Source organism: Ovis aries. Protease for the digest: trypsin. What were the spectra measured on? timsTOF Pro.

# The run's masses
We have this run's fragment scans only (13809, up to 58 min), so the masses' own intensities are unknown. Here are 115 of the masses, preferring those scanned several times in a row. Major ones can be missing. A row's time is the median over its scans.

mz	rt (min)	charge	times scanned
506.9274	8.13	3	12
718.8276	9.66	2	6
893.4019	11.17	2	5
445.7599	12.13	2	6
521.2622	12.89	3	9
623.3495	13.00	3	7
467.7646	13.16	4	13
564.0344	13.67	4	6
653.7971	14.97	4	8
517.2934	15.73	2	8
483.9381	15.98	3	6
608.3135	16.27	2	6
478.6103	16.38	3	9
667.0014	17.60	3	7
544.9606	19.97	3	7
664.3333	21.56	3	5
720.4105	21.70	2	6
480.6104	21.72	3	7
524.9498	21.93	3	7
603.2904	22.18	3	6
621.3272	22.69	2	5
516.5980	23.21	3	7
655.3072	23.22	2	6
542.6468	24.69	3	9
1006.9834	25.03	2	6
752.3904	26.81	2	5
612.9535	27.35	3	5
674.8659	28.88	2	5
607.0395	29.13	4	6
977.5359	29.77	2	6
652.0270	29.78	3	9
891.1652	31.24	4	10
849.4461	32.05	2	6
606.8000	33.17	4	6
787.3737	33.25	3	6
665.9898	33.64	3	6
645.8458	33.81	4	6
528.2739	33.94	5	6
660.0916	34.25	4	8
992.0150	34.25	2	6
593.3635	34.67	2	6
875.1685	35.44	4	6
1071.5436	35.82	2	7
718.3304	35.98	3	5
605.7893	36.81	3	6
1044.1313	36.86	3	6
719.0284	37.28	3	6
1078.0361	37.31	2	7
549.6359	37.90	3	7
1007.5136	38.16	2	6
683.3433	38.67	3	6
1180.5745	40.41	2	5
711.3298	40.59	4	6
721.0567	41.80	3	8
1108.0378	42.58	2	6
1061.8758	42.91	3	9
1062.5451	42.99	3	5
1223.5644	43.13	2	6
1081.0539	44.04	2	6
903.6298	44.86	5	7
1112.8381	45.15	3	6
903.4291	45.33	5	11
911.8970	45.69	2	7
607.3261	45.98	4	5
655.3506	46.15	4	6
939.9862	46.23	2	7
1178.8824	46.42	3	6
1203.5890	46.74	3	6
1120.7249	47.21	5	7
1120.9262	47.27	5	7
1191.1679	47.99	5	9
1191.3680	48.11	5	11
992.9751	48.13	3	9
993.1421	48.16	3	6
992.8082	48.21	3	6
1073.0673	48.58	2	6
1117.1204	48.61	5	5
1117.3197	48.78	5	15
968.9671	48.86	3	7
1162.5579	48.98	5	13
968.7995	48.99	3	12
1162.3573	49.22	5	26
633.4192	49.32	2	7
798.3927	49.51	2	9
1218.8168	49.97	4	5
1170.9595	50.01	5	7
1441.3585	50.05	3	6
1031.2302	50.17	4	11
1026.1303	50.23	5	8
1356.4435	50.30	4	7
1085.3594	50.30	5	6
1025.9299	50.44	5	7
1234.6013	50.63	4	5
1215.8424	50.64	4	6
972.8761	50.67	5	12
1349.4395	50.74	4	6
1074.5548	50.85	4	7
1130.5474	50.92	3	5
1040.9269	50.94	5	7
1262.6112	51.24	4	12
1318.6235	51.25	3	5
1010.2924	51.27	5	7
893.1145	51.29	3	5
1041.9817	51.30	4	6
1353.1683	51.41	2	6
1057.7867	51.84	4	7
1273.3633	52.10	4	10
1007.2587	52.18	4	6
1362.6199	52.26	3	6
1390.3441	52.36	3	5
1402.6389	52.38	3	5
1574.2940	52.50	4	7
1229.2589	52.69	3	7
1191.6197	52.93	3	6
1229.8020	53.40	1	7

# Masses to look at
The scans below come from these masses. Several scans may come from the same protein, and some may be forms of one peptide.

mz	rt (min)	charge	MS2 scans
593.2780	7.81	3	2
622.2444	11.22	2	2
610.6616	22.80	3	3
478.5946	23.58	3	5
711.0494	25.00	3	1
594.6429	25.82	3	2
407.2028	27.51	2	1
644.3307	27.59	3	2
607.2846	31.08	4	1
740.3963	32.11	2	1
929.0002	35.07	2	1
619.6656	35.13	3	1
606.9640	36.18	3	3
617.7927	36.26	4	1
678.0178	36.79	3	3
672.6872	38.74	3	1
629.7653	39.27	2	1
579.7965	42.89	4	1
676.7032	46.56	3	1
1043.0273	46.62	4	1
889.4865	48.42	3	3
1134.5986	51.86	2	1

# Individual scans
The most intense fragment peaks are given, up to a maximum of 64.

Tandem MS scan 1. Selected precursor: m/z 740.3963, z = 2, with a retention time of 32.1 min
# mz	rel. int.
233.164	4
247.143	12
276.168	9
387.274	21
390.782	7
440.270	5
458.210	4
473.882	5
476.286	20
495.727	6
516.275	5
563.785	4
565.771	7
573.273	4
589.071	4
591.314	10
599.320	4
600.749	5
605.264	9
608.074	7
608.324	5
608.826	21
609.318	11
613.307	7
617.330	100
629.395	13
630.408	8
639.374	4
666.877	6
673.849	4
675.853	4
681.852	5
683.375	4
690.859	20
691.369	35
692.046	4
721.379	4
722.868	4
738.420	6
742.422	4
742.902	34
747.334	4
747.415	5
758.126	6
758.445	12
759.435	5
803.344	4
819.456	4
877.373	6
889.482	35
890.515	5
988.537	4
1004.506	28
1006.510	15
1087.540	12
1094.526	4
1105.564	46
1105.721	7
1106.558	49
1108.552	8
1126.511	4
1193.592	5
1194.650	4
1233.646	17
Identified fragments: 247.143 (b2) | 276.168 (internal FK) | 387.274 (y3) | 476.286 (b4) | 591.314 (b5) | 608.324 (y10-H2O²⁺) | 608.826 (y10-NH3²⁺) | 617.330 (y10²⁺) | 629.395 (y5) | 681.852 (y11-H2O²⁺) | 690.859 (y11²⁺) | 758.445 (y6) | 889.482 (y7) | 1004.506 (y8) | 1087.540 (y9-H2O) | 1105.564 (y9) | 1106.558 (y9+i) | 1233.646 (y10)
Proposed peptides:
#1 VFKTDMELEVLR (99%)

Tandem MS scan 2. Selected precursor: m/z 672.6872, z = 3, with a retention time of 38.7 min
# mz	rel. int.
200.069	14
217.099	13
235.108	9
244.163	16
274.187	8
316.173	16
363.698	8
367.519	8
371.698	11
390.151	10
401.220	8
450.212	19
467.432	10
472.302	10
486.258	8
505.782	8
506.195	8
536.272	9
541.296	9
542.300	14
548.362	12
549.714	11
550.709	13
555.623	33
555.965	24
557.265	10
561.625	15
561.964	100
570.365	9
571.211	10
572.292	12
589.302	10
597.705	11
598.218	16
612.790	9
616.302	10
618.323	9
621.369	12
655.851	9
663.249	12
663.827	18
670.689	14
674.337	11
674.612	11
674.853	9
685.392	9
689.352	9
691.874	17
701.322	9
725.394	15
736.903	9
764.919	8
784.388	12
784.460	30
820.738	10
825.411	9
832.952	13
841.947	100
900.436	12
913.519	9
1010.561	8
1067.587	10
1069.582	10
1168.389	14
Identified fragments: 217.099 (b2-H2O) | 235.108 (b2) | 244.163 (y2) | 316.173 (b3-H2O) | 401.220 (internal VPGF) | 505.782 (y9²⁺) | 570.365 (y5) | 618.323 (y12-H2O²⁺) | 685.392 (y6) | 764.919 (y14²⁺) | 784.460 (y7) | 832.952 (y16-H2O²⁺) | 841.947 (y16²⁺) | 1010.561 (y9) | 1067.587 (y10)
Proposed peptides:
#1 FSVPGFKGEGPEVDVNLPK (99%)

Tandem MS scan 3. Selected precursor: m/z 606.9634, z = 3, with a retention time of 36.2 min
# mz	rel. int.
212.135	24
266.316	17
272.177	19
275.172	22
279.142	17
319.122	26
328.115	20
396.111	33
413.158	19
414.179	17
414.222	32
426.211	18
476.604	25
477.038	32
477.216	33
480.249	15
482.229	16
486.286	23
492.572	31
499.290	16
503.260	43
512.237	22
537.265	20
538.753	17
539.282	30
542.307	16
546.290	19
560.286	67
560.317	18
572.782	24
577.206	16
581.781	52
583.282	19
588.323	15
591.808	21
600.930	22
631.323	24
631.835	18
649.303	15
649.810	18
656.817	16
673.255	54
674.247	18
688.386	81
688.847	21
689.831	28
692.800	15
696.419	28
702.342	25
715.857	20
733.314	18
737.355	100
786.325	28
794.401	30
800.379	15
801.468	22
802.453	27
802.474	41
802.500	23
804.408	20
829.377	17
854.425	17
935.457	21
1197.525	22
Identified fragments: 414.179 (internal GPQM) | 503.260 (y4) | 560.286 (y5) | 572.782 (y10-H2O²⁺) | 581.781 (y10²⁺) | 631.323 (y11²⁺) | 649.810 (b12-H2O²⁺) | 688.386 (y6) | 737.355 (y13²⁺) | 801.468 (y7)
Proposed peptides:
#1 MTLPDVDMDLKGPQMK (90%)

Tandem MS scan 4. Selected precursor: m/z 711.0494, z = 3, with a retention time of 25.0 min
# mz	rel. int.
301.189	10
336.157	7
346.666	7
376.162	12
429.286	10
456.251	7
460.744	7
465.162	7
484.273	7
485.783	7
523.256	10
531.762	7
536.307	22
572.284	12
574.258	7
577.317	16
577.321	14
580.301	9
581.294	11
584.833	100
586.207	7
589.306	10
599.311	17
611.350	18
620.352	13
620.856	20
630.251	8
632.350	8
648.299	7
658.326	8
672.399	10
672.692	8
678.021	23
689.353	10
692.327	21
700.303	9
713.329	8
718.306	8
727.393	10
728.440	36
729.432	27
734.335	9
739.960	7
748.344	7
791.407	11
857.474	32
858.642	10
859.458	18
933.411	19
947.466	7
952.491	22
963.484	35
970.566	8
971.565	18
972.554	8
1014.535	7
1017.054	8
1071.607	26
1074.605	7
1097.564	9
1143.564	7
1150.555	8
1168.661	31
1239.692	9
Identified fragments: 301.189 (y3) | 346.666 (b6²⁺) | 429.286 (y4) | 465.162 (internal GEYD) | 485.783 (y9²⁺) | 536.307 (y10²⁺) | 572.284 (b11-H2O²⁺) | 581.294 (b11²⁺) | 584.833 (y11²⁺) | 611.350 (y12-H2O²⁺) | 620.352 (y12²⁺) | 692.327 (b6) | 728.440 (y7) | 791.407 (b7) | 857.474 (y8) | 859.458 (y16²⁺) | 952.491 (y18²⁺) | 963.484 (b9) | 970.566 (y9) | 1071.607 (y10) | 1143.564 (b11-H2O) | 1168.661 (y11) | 1239.692 (y12)
Proposed peptides:
#1 VKGEYDVTAPTLEGELKGPK (99%)

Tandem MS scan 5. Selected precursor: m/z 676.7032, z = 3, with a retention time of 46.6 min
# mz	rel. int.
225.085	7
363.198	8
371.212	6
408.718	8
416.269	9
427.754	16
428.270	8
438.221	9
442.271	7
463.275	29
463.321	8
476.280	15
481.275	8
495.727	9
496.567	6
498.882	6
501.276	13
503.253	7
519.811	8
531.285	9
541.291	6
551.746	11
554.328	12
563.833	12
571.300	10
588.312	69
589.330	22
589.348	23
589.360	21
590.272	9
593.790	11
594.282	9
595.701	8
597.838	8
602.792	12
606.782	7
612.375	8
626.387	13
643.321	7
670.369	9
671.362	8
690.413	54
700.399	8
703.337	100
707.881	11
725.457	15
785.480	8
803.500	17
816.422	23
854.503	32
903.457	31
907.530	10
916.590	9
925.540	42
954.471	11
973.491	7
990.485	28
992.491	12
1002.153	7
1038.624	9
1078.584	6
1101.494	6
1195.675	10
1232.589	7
Identified fragments: 408.718 (y8²⁺) | 416.269 (y4) | 427.754 (b8²⁺) | 442.271 (b4) | 463.275 (b9²⁺) | 519.811 (b10²⁺) | 531.285 (y5) | 554.328 (b11-H2O²⁺) | 588.312 (y6) | 597.838 (b12-H2O²⁺) | 626.387 (b6) | 643.321 (y13-H2O²⁺) | 703.337 (y7) | 725.457 (b7) | 816.422 (y8) | 854.503 (b8) | 903.457 (y9) | 907.530 (b9-H2O) | 925.540 (b9) | 990.485 (y10) | 1038.624 (b10) | 1195.675 (b12-NH3)
Proposed peptides:
#1 AIEKLAVEALSSLDGDLAGR (99%)

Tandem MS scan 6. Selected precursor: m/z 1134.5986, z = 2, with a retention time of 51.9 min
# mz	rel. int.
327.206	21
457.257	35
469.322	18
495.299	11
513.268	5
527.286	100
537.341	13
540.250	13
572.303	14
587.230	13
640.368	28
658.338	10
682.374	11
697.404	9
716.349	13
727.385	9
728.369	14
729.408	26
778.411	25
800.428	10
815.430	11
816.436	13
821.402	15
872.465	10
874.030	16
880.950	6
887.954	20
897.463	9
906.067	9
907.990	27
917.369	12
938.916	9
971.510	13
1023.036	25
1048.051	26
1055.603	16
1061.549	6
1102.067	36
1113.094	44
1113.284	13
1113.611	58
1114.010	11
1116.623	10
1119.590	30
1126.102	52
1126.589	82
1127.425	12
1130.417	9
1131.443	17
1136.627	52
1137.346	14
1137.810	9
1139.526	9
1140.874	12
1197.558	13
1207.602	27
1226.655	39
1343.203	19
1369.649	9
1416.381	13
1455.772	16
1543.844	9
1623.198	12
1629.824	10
Identified fragments: 327.206 (b3) | 527.286 (b5) | 640.368 (b6) | 887.954 (b17²⁺) | 971.510 (y18²⁺) | 1048.051 (y20-NH3²⁺) | 1061.549 (b20²⁺) | 1126.102 (p-NH3²⁺) | 1226.655 (y11)
Proposed peptides:
#1 (carb)-LAVEALSSLDGDLAGRYYALK (40%)
#2 none of these (60%)

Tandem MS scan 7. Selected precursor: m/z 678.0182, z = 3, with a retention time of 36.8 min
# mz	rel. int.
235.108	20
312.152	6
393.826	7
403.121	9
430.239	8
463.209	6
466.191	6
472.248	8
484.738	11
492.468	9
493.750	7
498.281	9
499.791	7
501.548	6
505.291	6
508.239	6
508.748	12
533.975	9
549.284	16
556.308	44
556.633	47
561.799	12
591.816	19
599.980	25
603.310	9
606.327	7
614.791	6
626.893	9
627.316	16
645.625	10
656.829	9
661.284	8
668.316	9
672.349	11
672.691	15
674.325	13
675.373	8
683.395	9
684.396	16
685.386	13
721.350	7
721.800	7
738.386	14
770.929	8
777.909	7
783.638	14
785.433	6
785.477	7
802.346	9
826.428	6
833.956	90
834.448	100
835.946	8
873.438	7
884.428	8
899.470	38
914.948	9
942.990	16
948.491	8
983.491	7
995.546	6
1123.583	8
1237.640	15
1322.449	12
Identified fragments: 235.108 (b2) | 463.209 (b4) | 498.281 (y9²⁺) | 599.980 (y17³⁺) | 672.349 (p-NH3³⁺) | 684.396 (y6) | 785.433 (y15²⁺) | 833.956 (y16²⁺) | 899.470 (y17²⁺) | 942.990 (y18²⁺) | 995.546 (y9) | 1237.640 (y12)
Proposed peptides:
#1 FSMPGFKGQGPDVNVNLPK (90%)

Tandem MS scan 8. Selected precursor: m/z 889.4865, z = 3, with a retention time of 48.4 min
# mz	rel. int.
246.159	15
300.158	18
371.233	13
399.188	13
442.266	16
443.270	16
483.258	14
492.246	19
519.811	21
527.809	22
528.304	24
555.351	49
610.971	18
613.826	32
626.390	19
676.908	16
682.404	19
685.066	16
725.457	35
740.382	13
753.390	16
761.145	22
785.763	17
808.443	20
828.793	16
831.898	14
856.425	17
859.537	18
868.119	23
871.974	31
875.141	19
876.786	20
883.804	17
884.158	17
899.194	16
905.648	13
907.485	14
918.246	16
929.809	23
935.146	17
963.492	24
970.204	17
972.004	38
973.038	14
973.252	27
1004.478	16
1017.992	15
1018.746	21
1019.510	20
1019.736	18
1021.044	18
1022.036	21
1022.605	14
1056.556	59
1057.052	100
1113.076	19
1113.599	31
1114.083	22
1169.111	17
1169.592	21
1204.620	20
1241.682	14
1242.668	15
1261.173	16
Relative to scan 5, this peptide measures about 638.35 Da heavier. Recurring here: that scan's b4, b6, b7 and b10²⁺.
Identified fragments: 300.158 (internal AVE) | 442.266 (b4) | 519.811 (b10²⁺) | 527.809 (y9²⁺) | 555.351 (b5) | 613.826 (y11²⁺) | 626.390 (b6) | 725.457 (b7) | 883.804 (p-NH3³⁺) | 1021.044 (y19²⁺) | 1056.556 (y20²⁺) | 1057.052 (y20²⁺+i) | 1113.076 (y21²⁺) | 1241.682 (y23²⁺)
Proposed peptides:
#1 AIEKLAVEALSSLDGDLAGRYYALK (90%)

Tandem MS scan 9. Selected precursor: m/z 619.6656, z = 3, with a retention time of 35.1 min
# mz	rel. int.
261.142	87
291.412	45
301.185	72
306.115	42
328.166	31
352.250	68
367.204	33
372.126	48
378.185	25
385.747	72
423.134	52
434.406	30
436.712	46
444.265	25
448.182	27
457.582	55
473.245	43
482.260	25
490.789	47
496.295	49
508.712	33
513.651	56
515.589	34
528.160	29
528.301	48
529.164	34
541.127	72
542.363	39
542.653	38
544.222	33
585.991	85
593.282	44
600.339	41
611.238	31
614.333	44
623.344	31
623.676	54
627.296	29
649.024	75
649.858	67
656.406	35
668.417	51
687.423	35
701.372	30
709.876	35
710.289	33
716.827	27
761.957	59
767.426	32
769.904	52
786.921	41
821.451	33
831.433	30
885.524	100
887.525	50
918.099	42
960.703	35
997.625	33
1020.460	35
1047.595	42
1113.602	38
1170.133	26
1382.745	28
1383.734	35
Identified fragments: 301.185 (y3) | 490.789 (y9-NH3²⁺) | 542.363 (y5) | 600.339 (y11²⁺) | 656.406 (y6) | 769.904 (b14-H2O²⁺)
Proposed peptides:
#1 TPQISMSDIDLNLKGPK (90%)

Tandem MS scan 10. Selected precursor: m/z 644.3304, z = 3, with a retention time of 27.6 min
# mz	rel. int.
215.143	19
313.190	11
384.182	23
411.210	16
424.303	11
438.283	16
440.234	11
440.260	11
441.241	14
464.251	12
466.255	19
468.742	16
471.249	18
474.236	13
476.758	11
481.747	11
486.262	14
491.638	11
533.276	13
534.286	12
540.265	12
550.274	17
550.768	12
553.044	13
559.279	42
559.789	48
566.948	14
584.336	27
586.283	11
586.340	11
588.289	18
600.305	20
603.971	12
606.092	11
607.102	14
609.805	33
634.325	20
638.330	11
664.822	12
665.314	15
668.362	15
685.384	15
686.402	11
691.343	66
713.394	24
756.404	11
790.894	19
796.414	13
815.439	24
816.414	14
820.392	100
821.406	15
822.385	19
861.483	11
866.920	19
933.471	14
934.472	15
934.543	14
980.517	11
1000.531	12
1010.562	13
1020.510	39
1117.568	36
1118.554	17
Identified fragments: 471.249 (b5) | 533.276 (y5) | 550.274 (y11-H2O²⁺) | 550.768 (y11-NH3²⁺) | 559.279 (y11²⁺) | 584.336 (b6) | 609.805 (y12²⁺) | 634.325 (y6) | 638.330 (p-H2O³⁺) | 665.314 (y13-H2O²⁺) | 685.384 (a7) | 691.343 (y7) | 713.394 (b7) | 796.414 (b8-H2O) | 820.392 (y8) | 933.471 (y9) | 934.472 (y9+i) | 980.517 (b10-H2O) | 1020.510 (y10) | 1117.568 (y11)
Proposed peptides:
#1 GAKVDIETPSLEGTMTGPK (99%)

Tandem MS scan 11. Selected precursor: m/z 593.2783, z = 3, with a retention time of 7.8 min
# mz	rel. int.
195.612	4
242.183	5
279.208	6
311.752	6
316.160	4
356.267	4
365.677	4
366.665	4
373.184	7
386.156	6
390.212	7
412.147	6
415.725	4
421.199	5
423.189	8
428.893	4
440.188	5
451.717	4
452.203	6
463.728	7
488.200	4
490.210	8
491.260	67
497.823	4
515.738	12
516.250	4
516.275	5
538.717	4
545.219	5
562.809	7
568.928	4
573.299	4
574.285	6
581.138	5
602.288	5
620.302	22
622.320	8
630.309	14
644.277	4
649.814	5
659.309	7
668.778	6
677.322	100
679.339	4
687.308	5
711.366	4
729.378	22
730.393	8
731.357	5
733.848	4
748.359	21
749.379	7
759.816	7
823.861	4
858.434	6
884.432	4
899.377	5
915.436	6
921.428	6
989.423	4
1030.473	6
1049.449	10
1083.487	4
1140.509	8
Identified fragments: 195.612 (y3²⁺) | 242.183 (b2) | 365.677 (y7-H2O²⁺) | 373.184 (y3-NH3) | 390.212 (y3) | 421.199 (b8-NH3²⁺) | 423.189 (y8-H2O²⁺) | 491.260 (y4) | 515.738 (b10²⁺) | 573.299 (b5) | 602.288 (y5-H2O) | 620.302 (y5) | 630.309 (b6) | 644.277 (b13²⁺) | 659.309 (y6-H2O) | 677.322 (y6) | 711.366 (b7-H2O) | 729.378 (b7) | 748.359 (y7) | 759.816 (y15-H2O²⁺) | 823.861 (y16-H2O²⁺) | 858.434 (b8) | 915.436 (b9) | 1030.473 (b10) | 1049.449 (y10) | 1083.487 (b11-H2O) | 1140.509 (b12-H2O)
Proposed peptides:
#1 LKSEDGVEGDAGETQSR (99%)

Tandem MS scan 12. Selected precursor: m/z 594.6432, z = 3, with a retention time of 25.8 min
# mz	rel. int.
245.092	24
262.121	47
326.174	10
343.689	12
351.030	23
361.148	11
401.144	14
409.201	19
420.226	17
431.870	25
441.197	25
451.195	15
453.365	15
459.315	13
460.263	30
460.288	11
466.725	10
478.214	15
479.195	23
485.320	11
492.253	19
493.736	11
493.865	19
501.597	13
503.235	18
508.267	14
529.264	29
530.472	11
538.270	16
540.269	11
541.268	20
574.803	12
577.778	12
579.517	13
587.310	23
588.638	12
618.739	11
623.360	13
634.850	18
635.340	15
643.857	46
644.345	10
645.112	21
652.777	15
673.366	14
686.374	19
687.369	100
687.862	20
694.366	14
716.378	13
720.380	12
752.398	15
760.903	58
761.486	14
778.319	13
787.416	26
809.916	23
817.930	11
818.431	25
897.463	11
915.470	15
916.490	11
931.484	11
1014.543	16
Identified fragments: 245.092 (b2-NH3) | 262.121 (b2) | 326.174 (internal PEV) | 343.689 (y6²⁺) | 441.197 (internal PEVD) | 478.214 (b4-H2O) | 479.195 (b4-NH3) | 540.269 (b10-NH3²⁺) | 588.638 (p-H2O³⁺) | 634.850 (y12-H2O²⁺) | 635.340 (y12-NH3²⁺) | 643.857 (y12²⁺) | 686.374 (y6) | 687.369 (y13²⁺) | 752.398 (y14-NH3²⁺) | 760.903 (y14²⁺) | 787.416 (y7) | 817.930 (y15²⁺) | 897.463 (y8-H2O) | 915.470 (y8) | 1014.543 (y9)
Proposed peptides:
#1 FNFSGSKVQTPEVDVK (99%)

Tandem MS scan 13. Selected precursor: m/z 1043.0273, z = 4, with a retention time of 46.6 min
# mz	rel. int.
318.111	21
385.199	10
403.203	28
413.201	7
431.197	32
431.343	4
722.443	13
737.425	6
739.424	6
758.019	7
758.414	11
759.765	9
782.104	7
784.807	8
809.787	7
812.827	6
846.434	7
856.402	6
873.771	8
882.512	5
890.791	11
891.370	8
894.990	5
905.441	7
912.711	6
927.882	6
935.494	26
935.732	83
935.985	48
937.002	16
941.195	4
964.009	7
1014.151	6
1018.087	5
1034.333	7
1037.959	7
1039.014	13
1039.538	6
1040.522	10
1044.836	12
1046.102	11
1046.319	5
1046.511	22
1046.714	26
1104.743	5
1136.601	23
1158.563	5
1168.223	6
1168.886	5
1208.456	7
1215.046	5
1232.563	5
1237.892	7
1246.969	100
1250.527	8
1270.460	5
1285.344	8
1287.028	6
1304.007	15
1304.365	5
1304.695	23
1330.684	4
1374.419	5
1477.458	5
Identified fragments: 318.111 (b3) | 403.203 (a4) | 431.197 (b4) | 737.425 (y7) | 905.441 (b17-H2O²⁺) | 1246.969 (y35³⁺)
Proposed peptides:
#1 EMGLPPETEAVLDKDMAAPPETEVIVPVRDMAPPPGIEK (60%)
#2 none of these (40%)

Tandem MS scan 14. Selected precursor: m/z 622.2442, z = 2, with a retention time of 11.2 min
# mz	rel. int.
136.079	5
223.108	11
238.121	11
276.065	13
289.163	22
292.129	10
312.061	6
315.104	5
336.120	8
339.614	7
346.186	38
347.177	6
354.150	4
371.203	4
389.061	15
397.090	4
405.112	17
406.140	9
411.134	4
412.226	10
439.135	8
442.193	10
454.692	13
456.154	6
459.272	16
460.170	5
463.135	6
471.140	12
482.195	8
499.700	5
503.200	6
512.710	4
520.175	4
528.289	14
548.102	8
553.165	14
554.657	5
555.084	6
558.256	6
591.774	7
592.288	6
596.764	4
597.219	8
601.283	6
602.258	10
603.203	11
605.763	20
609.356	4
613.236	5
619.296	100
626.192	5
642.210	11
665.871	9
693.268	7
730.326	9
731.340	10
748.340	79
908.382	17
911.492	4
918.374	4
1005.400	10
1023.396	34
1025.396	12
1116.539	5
Identified fragments: 136.079 (immonium Y) | 276.065 (internal DC(cam)) | 289.163 (y3) | 336.120 (b3) | 346.186 (y4) | 405.112 (internal DC(cam)E) | 454.692 (y8²⁺) | 459.272 (y5) | 503.200 (y9-H2O²⁺) | 613.236 (p-H2O²⁺) | 619.296 (y6) | 730.326 (y7-H2O) | 748.340 (y7) | 908.382 (y8) | 1005.400 (y9-H2O) | 1023.396 (y9)
Proposed peptides:
#1 GYDC(cam)EC(cam)LGGGR (99%)

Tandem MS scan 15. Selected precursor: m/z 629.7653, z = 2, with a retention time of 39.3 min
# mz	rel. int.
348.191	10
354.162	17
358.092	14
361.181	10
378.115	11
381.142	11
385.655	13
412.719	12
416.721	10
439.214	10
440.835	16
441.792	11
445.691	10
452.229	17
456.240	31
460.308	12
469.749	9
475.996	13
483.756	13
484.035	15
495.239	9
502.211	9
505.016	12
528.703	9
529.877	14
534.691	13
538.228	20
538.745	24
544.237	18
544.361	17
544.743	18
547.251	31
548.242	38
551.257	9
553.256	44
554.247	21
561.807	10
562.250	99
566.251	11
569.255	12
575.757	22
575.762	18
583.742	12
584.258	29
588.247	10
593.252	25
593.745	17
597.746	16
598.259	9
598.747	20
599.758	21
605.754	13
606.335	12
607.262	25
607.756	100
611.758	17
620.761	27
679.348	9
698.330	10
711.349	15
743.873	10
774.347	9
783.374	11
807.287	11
Identified fragments: no assignments
Proposed peptides: not identified

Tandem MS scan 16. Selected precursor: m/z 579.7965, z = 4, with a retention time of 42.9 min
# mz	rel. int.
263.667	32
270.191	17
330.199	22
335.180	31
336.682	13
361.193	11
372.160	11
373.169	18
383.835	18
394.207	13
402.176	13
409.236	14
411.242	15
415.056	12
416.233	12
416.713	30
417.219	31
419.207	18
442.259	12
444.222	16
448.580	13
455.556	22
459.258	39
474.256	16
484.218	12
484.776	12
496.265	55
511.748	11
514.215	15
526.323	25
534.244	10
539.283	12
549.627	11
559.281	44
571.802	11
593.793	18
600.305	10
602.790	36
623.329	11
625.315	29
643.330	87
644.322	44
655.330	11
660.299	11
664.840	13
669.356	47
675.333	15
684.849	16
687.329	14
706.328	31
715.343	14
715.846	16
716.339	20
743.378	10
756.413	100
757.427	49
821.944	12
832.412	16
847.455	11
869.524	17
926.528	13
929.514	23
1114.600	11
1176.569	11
Identified fragments: 270.191 (b2) | 335.180 (b5²⁺) | 409.236 (y3) | 416.713 (b6²⁺) | 417.219 (b6²⁺+i) | 496.265 (y4) | 559.281 (b9²⁺) | 593.793 (b10-H2O²⁺) | 602.790 (b10²⁺) | 625.315 (y5-H2O) | 643.330 (y5) | 669.356 (b5) | 687.329 (b11-NH3²⁺) | 715.343 (b12-H2O²⁺) | 715.846 (b12-NH3²⁺) | 756.413 (y6) | 832.412 (b6) | 926.528 (y8)
Proposed peptides:
#1 IRFHDYLGDSWGILFSHPR (99%)

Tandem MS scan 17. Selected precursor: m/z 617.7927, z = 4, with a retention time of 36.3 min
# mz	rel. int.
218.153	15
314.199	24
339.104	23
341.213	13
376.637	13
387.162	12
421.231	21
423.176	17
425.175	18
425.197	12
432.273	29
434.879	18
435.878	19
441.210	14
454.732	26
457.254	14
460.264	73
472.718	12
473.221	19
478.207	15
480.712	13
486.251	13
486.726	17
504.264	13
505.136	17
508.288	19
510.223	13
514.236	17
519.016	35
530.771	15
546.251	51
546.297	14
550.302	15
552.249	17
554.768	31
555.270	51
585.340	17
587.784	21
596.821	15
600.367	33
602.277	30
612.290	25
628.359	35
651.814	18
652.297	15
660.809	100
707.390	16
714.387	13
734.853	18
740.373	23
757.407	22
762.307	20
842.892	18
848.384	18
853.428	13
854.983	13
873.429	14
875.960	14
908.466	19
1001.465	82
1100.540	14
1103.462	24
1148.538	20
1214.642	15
Identified fragments: 218.153 (y2) | 423.176 (internal GHNN) | 432.273 (a3) | 460.264 (b3) | 486.251 (y4) | 546.251 (y10-NH3²⁺) | 554.768 (y10²⁺) | 600.367 (a5) | 612.290 (y11²⁺) | 628.359 (b5) | 651.814 (y12-H2O²⁺) | 652.297 (y12-NH3²⁺) | 660.809 (y12²⁺) | 740.373 (b6-NH3) | 757.407 (b6) | 1001.465 (b8) | 1148.538 (b9)
Proposed peptides:
#1 (carb)-LRFPAEDEFPDLSGHNNHMAK (35%)
#2 none of these (65%)

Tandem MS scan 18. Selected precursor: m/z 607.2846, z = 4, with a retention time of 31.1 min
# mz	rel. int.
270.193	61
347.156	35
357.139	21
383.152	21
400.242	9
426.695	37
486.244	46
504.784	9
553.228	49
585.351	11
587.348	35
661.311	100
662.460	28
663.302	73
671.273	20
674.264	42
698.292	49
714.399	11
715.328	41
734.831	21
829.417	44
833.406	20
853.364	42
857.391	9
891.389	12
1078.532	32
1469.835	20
Identified fragments: 270.193 (b2) | 400.242 (b3-NH3) | 426.695 (y7²⁺) | 486.244 (y4) | 585.351 (b5) | 661.311 (y12²⁺) | 698.292 (y6-NH3) | 714.399 (b6) | 715.328 (y6) | 734.831 (y13²⁺) | 829.417 (b7)
Proposed peptides:
#1 LRFPAEDEFPDLSGHNN(deam)HMAK (60%)
#2 LRFPAEDEFPDLSGHN(deam)NHMAK (25%)

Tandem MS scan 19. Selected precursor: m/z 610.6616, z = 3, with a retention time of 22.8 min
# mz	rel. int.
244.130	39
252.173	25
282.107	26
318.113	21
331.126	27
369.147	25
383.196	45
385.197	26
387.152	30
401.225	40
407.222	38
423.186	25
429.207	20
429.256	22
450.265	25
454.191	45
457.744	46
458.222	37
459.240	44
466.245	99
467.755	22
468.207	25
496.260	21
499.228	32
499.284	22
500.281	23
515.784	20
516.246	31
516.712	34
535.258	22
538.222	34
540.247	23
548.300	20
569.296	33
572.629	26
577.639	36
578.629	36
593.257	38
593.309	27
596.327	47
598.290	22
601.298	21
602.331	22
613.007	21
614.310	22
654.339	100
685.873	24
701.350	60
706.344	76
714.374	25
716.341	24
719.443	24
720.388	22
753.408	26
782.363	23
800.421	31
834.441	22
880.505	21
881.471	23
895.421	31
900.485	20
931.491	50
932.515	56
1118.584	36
Identified fragments: 318.113 (internal GEM) | 383.196 (b4-NH3) | 387.152 (internal GDVD) | 457.744 (y8-NH3²⁺) | 466.245 (y8²⁺) | 499.284 (b5) | 515.784 (y9²⁺) | 577.639 (y16³⁺) | 593.257 (y5) | 614.310 (b6) | 706.344 (y6) | 800.421 (b8) | 834.441 (y7) | 881.471 (b9-H2O) | 931.491 (y8)
Proposed peptides:
#1 VKGDVDVSVPKIEGEMK (90%)

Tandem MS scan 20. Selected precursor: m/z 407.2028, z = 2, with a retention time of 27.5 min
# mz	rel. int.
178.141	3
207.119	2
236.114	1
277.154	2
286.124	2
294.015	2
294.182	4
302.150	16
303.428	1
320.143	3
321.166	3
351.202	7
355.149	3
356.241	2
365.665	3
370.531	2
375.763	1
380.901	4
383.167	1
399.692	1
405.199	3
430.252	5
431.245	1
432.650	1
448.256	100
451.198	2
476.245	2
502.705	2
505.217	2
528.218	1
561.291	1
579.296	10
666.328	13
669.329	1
Identified fragments: 277.154 (y2-NH3) | 286.124 (internal MPG) | 294.182 (y2) | 302.150 (internal PGF) | 351.202 (y3) | 448.256 (y4) | 579.296 (y5) | 666.328 (y6)
Proposed peptides:
#1 FSMPGFK (99%)

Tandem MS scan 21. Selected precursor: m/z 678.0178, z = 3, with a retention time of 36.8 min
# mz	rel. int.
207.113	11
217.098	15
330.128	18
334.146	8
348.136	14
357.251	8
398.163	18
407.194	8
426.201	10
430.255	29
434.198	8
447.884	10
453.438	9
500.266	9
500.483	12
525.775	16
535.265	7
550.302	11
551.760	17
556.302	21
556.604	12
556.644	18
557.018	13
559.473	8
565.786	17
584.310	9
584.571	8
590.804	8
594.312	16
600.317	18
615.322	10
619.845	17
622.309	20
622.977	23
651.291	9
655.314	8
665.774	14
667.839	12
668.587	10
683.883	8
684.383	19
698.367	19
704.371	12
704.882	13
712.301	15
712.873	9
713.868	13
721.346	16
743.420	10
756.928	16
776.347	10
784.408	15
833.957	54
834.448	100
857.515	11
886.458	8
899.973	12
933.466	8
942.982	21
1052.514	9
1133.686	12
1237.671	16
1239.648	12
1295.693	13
Identified fragments: 207.113 (a2) | 217.098 (b2-H2O) | 348.136 (b3-H2O) | 357.251 (y3) | 556.302 (y16³⁺) | 833.957 (y16²⁺) | 942.982 (y18²⁺) | 1237.671 (y12)
Proposed peptides:
#1 FSMPGFKGQGPDVNVNLPK (60%)
#2 none of these (40%)

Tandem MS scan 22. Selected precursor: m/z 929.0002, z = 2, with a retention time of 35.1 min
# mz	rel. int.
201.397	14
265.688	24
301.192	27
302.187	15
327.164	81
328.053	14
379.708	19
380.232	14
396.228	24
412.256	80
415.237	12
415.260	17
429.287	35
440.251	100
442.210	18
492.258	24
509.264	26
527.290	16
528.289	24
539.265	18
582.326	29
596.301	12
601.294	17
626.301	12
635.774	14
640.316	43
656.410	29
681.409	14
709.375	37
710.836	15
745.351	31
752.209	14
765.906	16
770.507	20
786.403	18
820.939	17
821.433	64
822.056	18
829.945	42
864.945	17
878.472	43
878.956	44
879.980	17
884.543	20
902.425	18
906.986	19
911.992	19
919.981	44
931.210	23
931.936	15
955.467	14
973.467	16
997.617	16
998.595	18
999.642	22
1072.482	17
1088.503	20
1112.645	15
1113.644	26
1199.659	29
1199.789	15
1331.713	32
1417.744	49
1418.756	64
Identified fragments: 301.192 (y3) | 327.164 (b3) | 412.256 (y4-NH3) | 429.287 (y4) | 440.251 (b4) | 509.264 (b5-H2O) | 527.290 (b5) | 640.316 (b6-H2O) | 656.410 (y6) | 709.375 (y13²⁺) | 745.351 (b7) | 765.906 (y14²⁺) | 820.939 (y15-H2O²⁺) | 821.433 (y15-NH3²⁺) | 829.945 (y15²⁺) | 878.472 (y16²⁺) | 919.981 (p-H2O²⁺) | 955.467 (b9-H2O) | 973.467 (b9) | 997.617 (y9) | 1088.503 (b10) | 1112.645 (y10) | 1199.659 (y11) | 1417.744 (y13) | 1418.756 (y13+i)
Proposed peptides:
#1 TPQISMSDIDLNLKGPK (99%)

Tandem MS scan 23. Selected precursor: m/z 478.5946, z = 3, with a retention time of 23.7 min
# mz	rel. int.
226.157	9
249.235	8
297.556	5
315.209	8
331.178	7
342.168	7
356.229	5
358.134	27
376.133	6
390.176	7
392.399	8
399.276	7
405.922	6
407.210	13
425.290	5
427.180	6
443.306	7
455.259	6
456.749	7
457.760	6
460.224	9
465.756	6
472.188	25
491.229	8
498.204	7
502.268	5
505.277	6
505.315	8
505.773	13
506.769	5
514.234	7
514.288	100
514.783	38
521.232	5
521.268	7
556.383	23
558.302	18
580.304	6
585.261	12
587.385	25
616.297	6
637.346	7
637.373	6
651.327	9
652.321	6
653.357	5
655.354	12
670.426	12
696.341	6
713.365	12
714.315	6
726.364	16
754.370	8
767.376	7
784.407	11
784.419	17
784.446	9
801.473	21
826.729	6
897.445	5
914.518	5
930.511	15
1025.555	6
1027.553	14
Identified fragments: 226.157 (y2-H2O) | 315.209 (y3) | 356.229 (internal NIK) | 407.210 (b3) | 425.290 (y4-H2O) | 443.306 (y4) | 456.749 (y8-H2O²⁺) | 465.756 (y8²⁺) | 472.188 (internal PEMN) | 505.277 (y9-H2O²⁺) | 505.773 (y9-NH3²⁺) | 514.288 (y9²⁺) | 556.383 (y5) | 670.426 (y6) | 713.365 (internal PEMNIK) | 784.446 (y7-NH3) | 801.473 (y7) | 930.511 (y8) | 1027.553 (y9)
Proposed peptides:
#1 FKMPEMNIKAPK (99%)

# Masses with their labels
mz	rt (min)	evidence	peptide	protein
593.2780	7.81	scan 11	LKSEDGVEGDAGETQSR	PDZ domain-containing protein (A0A835ZU67)
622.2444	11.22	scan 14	GYDC(cam)EC(cam)LGGGR	14 kDa phosphohistidine phosphatase (A0A6P7DSX4)
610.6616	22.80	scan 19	VKGDVDVSVPKIEGEMK	PDZ domain-containing protein (A0A835ZU67)
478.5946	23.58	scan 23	FKMPEMNIKAPK	PDZ domain-containing protein (A0A835ZU67)
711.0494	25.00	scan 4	VKGEYDVTAPTLEGELKGPK	PDZ domain-containing protein (A0A835ZU67)
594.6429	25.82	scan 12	FNFSGSKVQTPEVDVK	PDZ domain-containing protein (A0A835ZU67)
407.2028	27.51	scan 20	FSMPGFK	PDZ domain-containing protein (A0A835ZU67)
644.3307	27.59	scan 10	GAKVDIETPSLEGTMTGPK	PDZ domain-containing protein (A0A835ZU67)
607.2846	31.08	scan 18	LRFPAEDEFPDLSGHNN(deam)HMAK (site uncertain)	CKB
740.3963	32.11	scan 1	VFKTDMELEVLR	PEPD
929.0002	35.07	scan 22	TPQISMSDIDLNLKGPK	PDZ domain-containing protein (A0A835ZU67)
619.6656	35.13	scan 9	TPQISMSDIDLNLKGPK	PDZ domain-containing protein (A0A835ZU67)
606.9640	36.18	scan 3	MTLPDVDMDLKGPQMK	PDZ domain-containing protein (A0A835ZU67)
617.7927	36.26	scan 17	(carb)-LRFPAEDEFPDLSGHNNHMAK (only a guess)	CKB, if the peptide is right
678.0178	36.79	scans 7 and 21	FSMPGFKGQGPDVNVNLPK	PDZ domain-containing protein (A0A835ZU67)
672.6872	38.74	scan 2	FSVPGFKGEGPEVDVNLPK	PDZ domain-containing protein (A0A835ZU67)
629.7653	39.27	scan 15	unknown	-
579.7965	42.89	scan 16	IRFHDYLGDSWGILFSHPR	Prdx6
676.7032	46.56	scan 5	AIEKLAVEALSSLDGDLAGR	CKB
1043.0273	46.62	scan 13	EMGLPPETEAVLDKDMAAPPETEVIVPVRDMAPPPGIEK (uncertain)	MAP4, if the peptide is right
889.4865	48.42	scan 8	AIEKLAVEALSSLDGDLAGRYYALK	CKB
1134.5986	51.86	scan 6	(carb)-LAVEALSSLDGDLAGRYYALK (only a guess)	CKB, if the peptide is right

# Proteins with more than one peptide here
- Scans 2, 3, 4, 7, 9, 10, 11, 12, 19, 20, 22 and 23: 11 peptides of PDZ domain-containing protein (JEQ12_011133, A0A835ZU67). These scans cover residues 178-194, 584-602, 757-776, 852-863, 931-937, 1113-1128, 1383-1399, 1564-1582, 2479-2497, 3446-3461 and 4551-4567 of its 5933 residues. Scan 21 may belong here too.
- Scans 5, 8 and 18: 3 peptides of Creatine kinase B (CKB, A0AC11DGU1). These scans cover residues 67-87 and 208-232 of its 436 residues. Scans 6 and 17 may belong here too.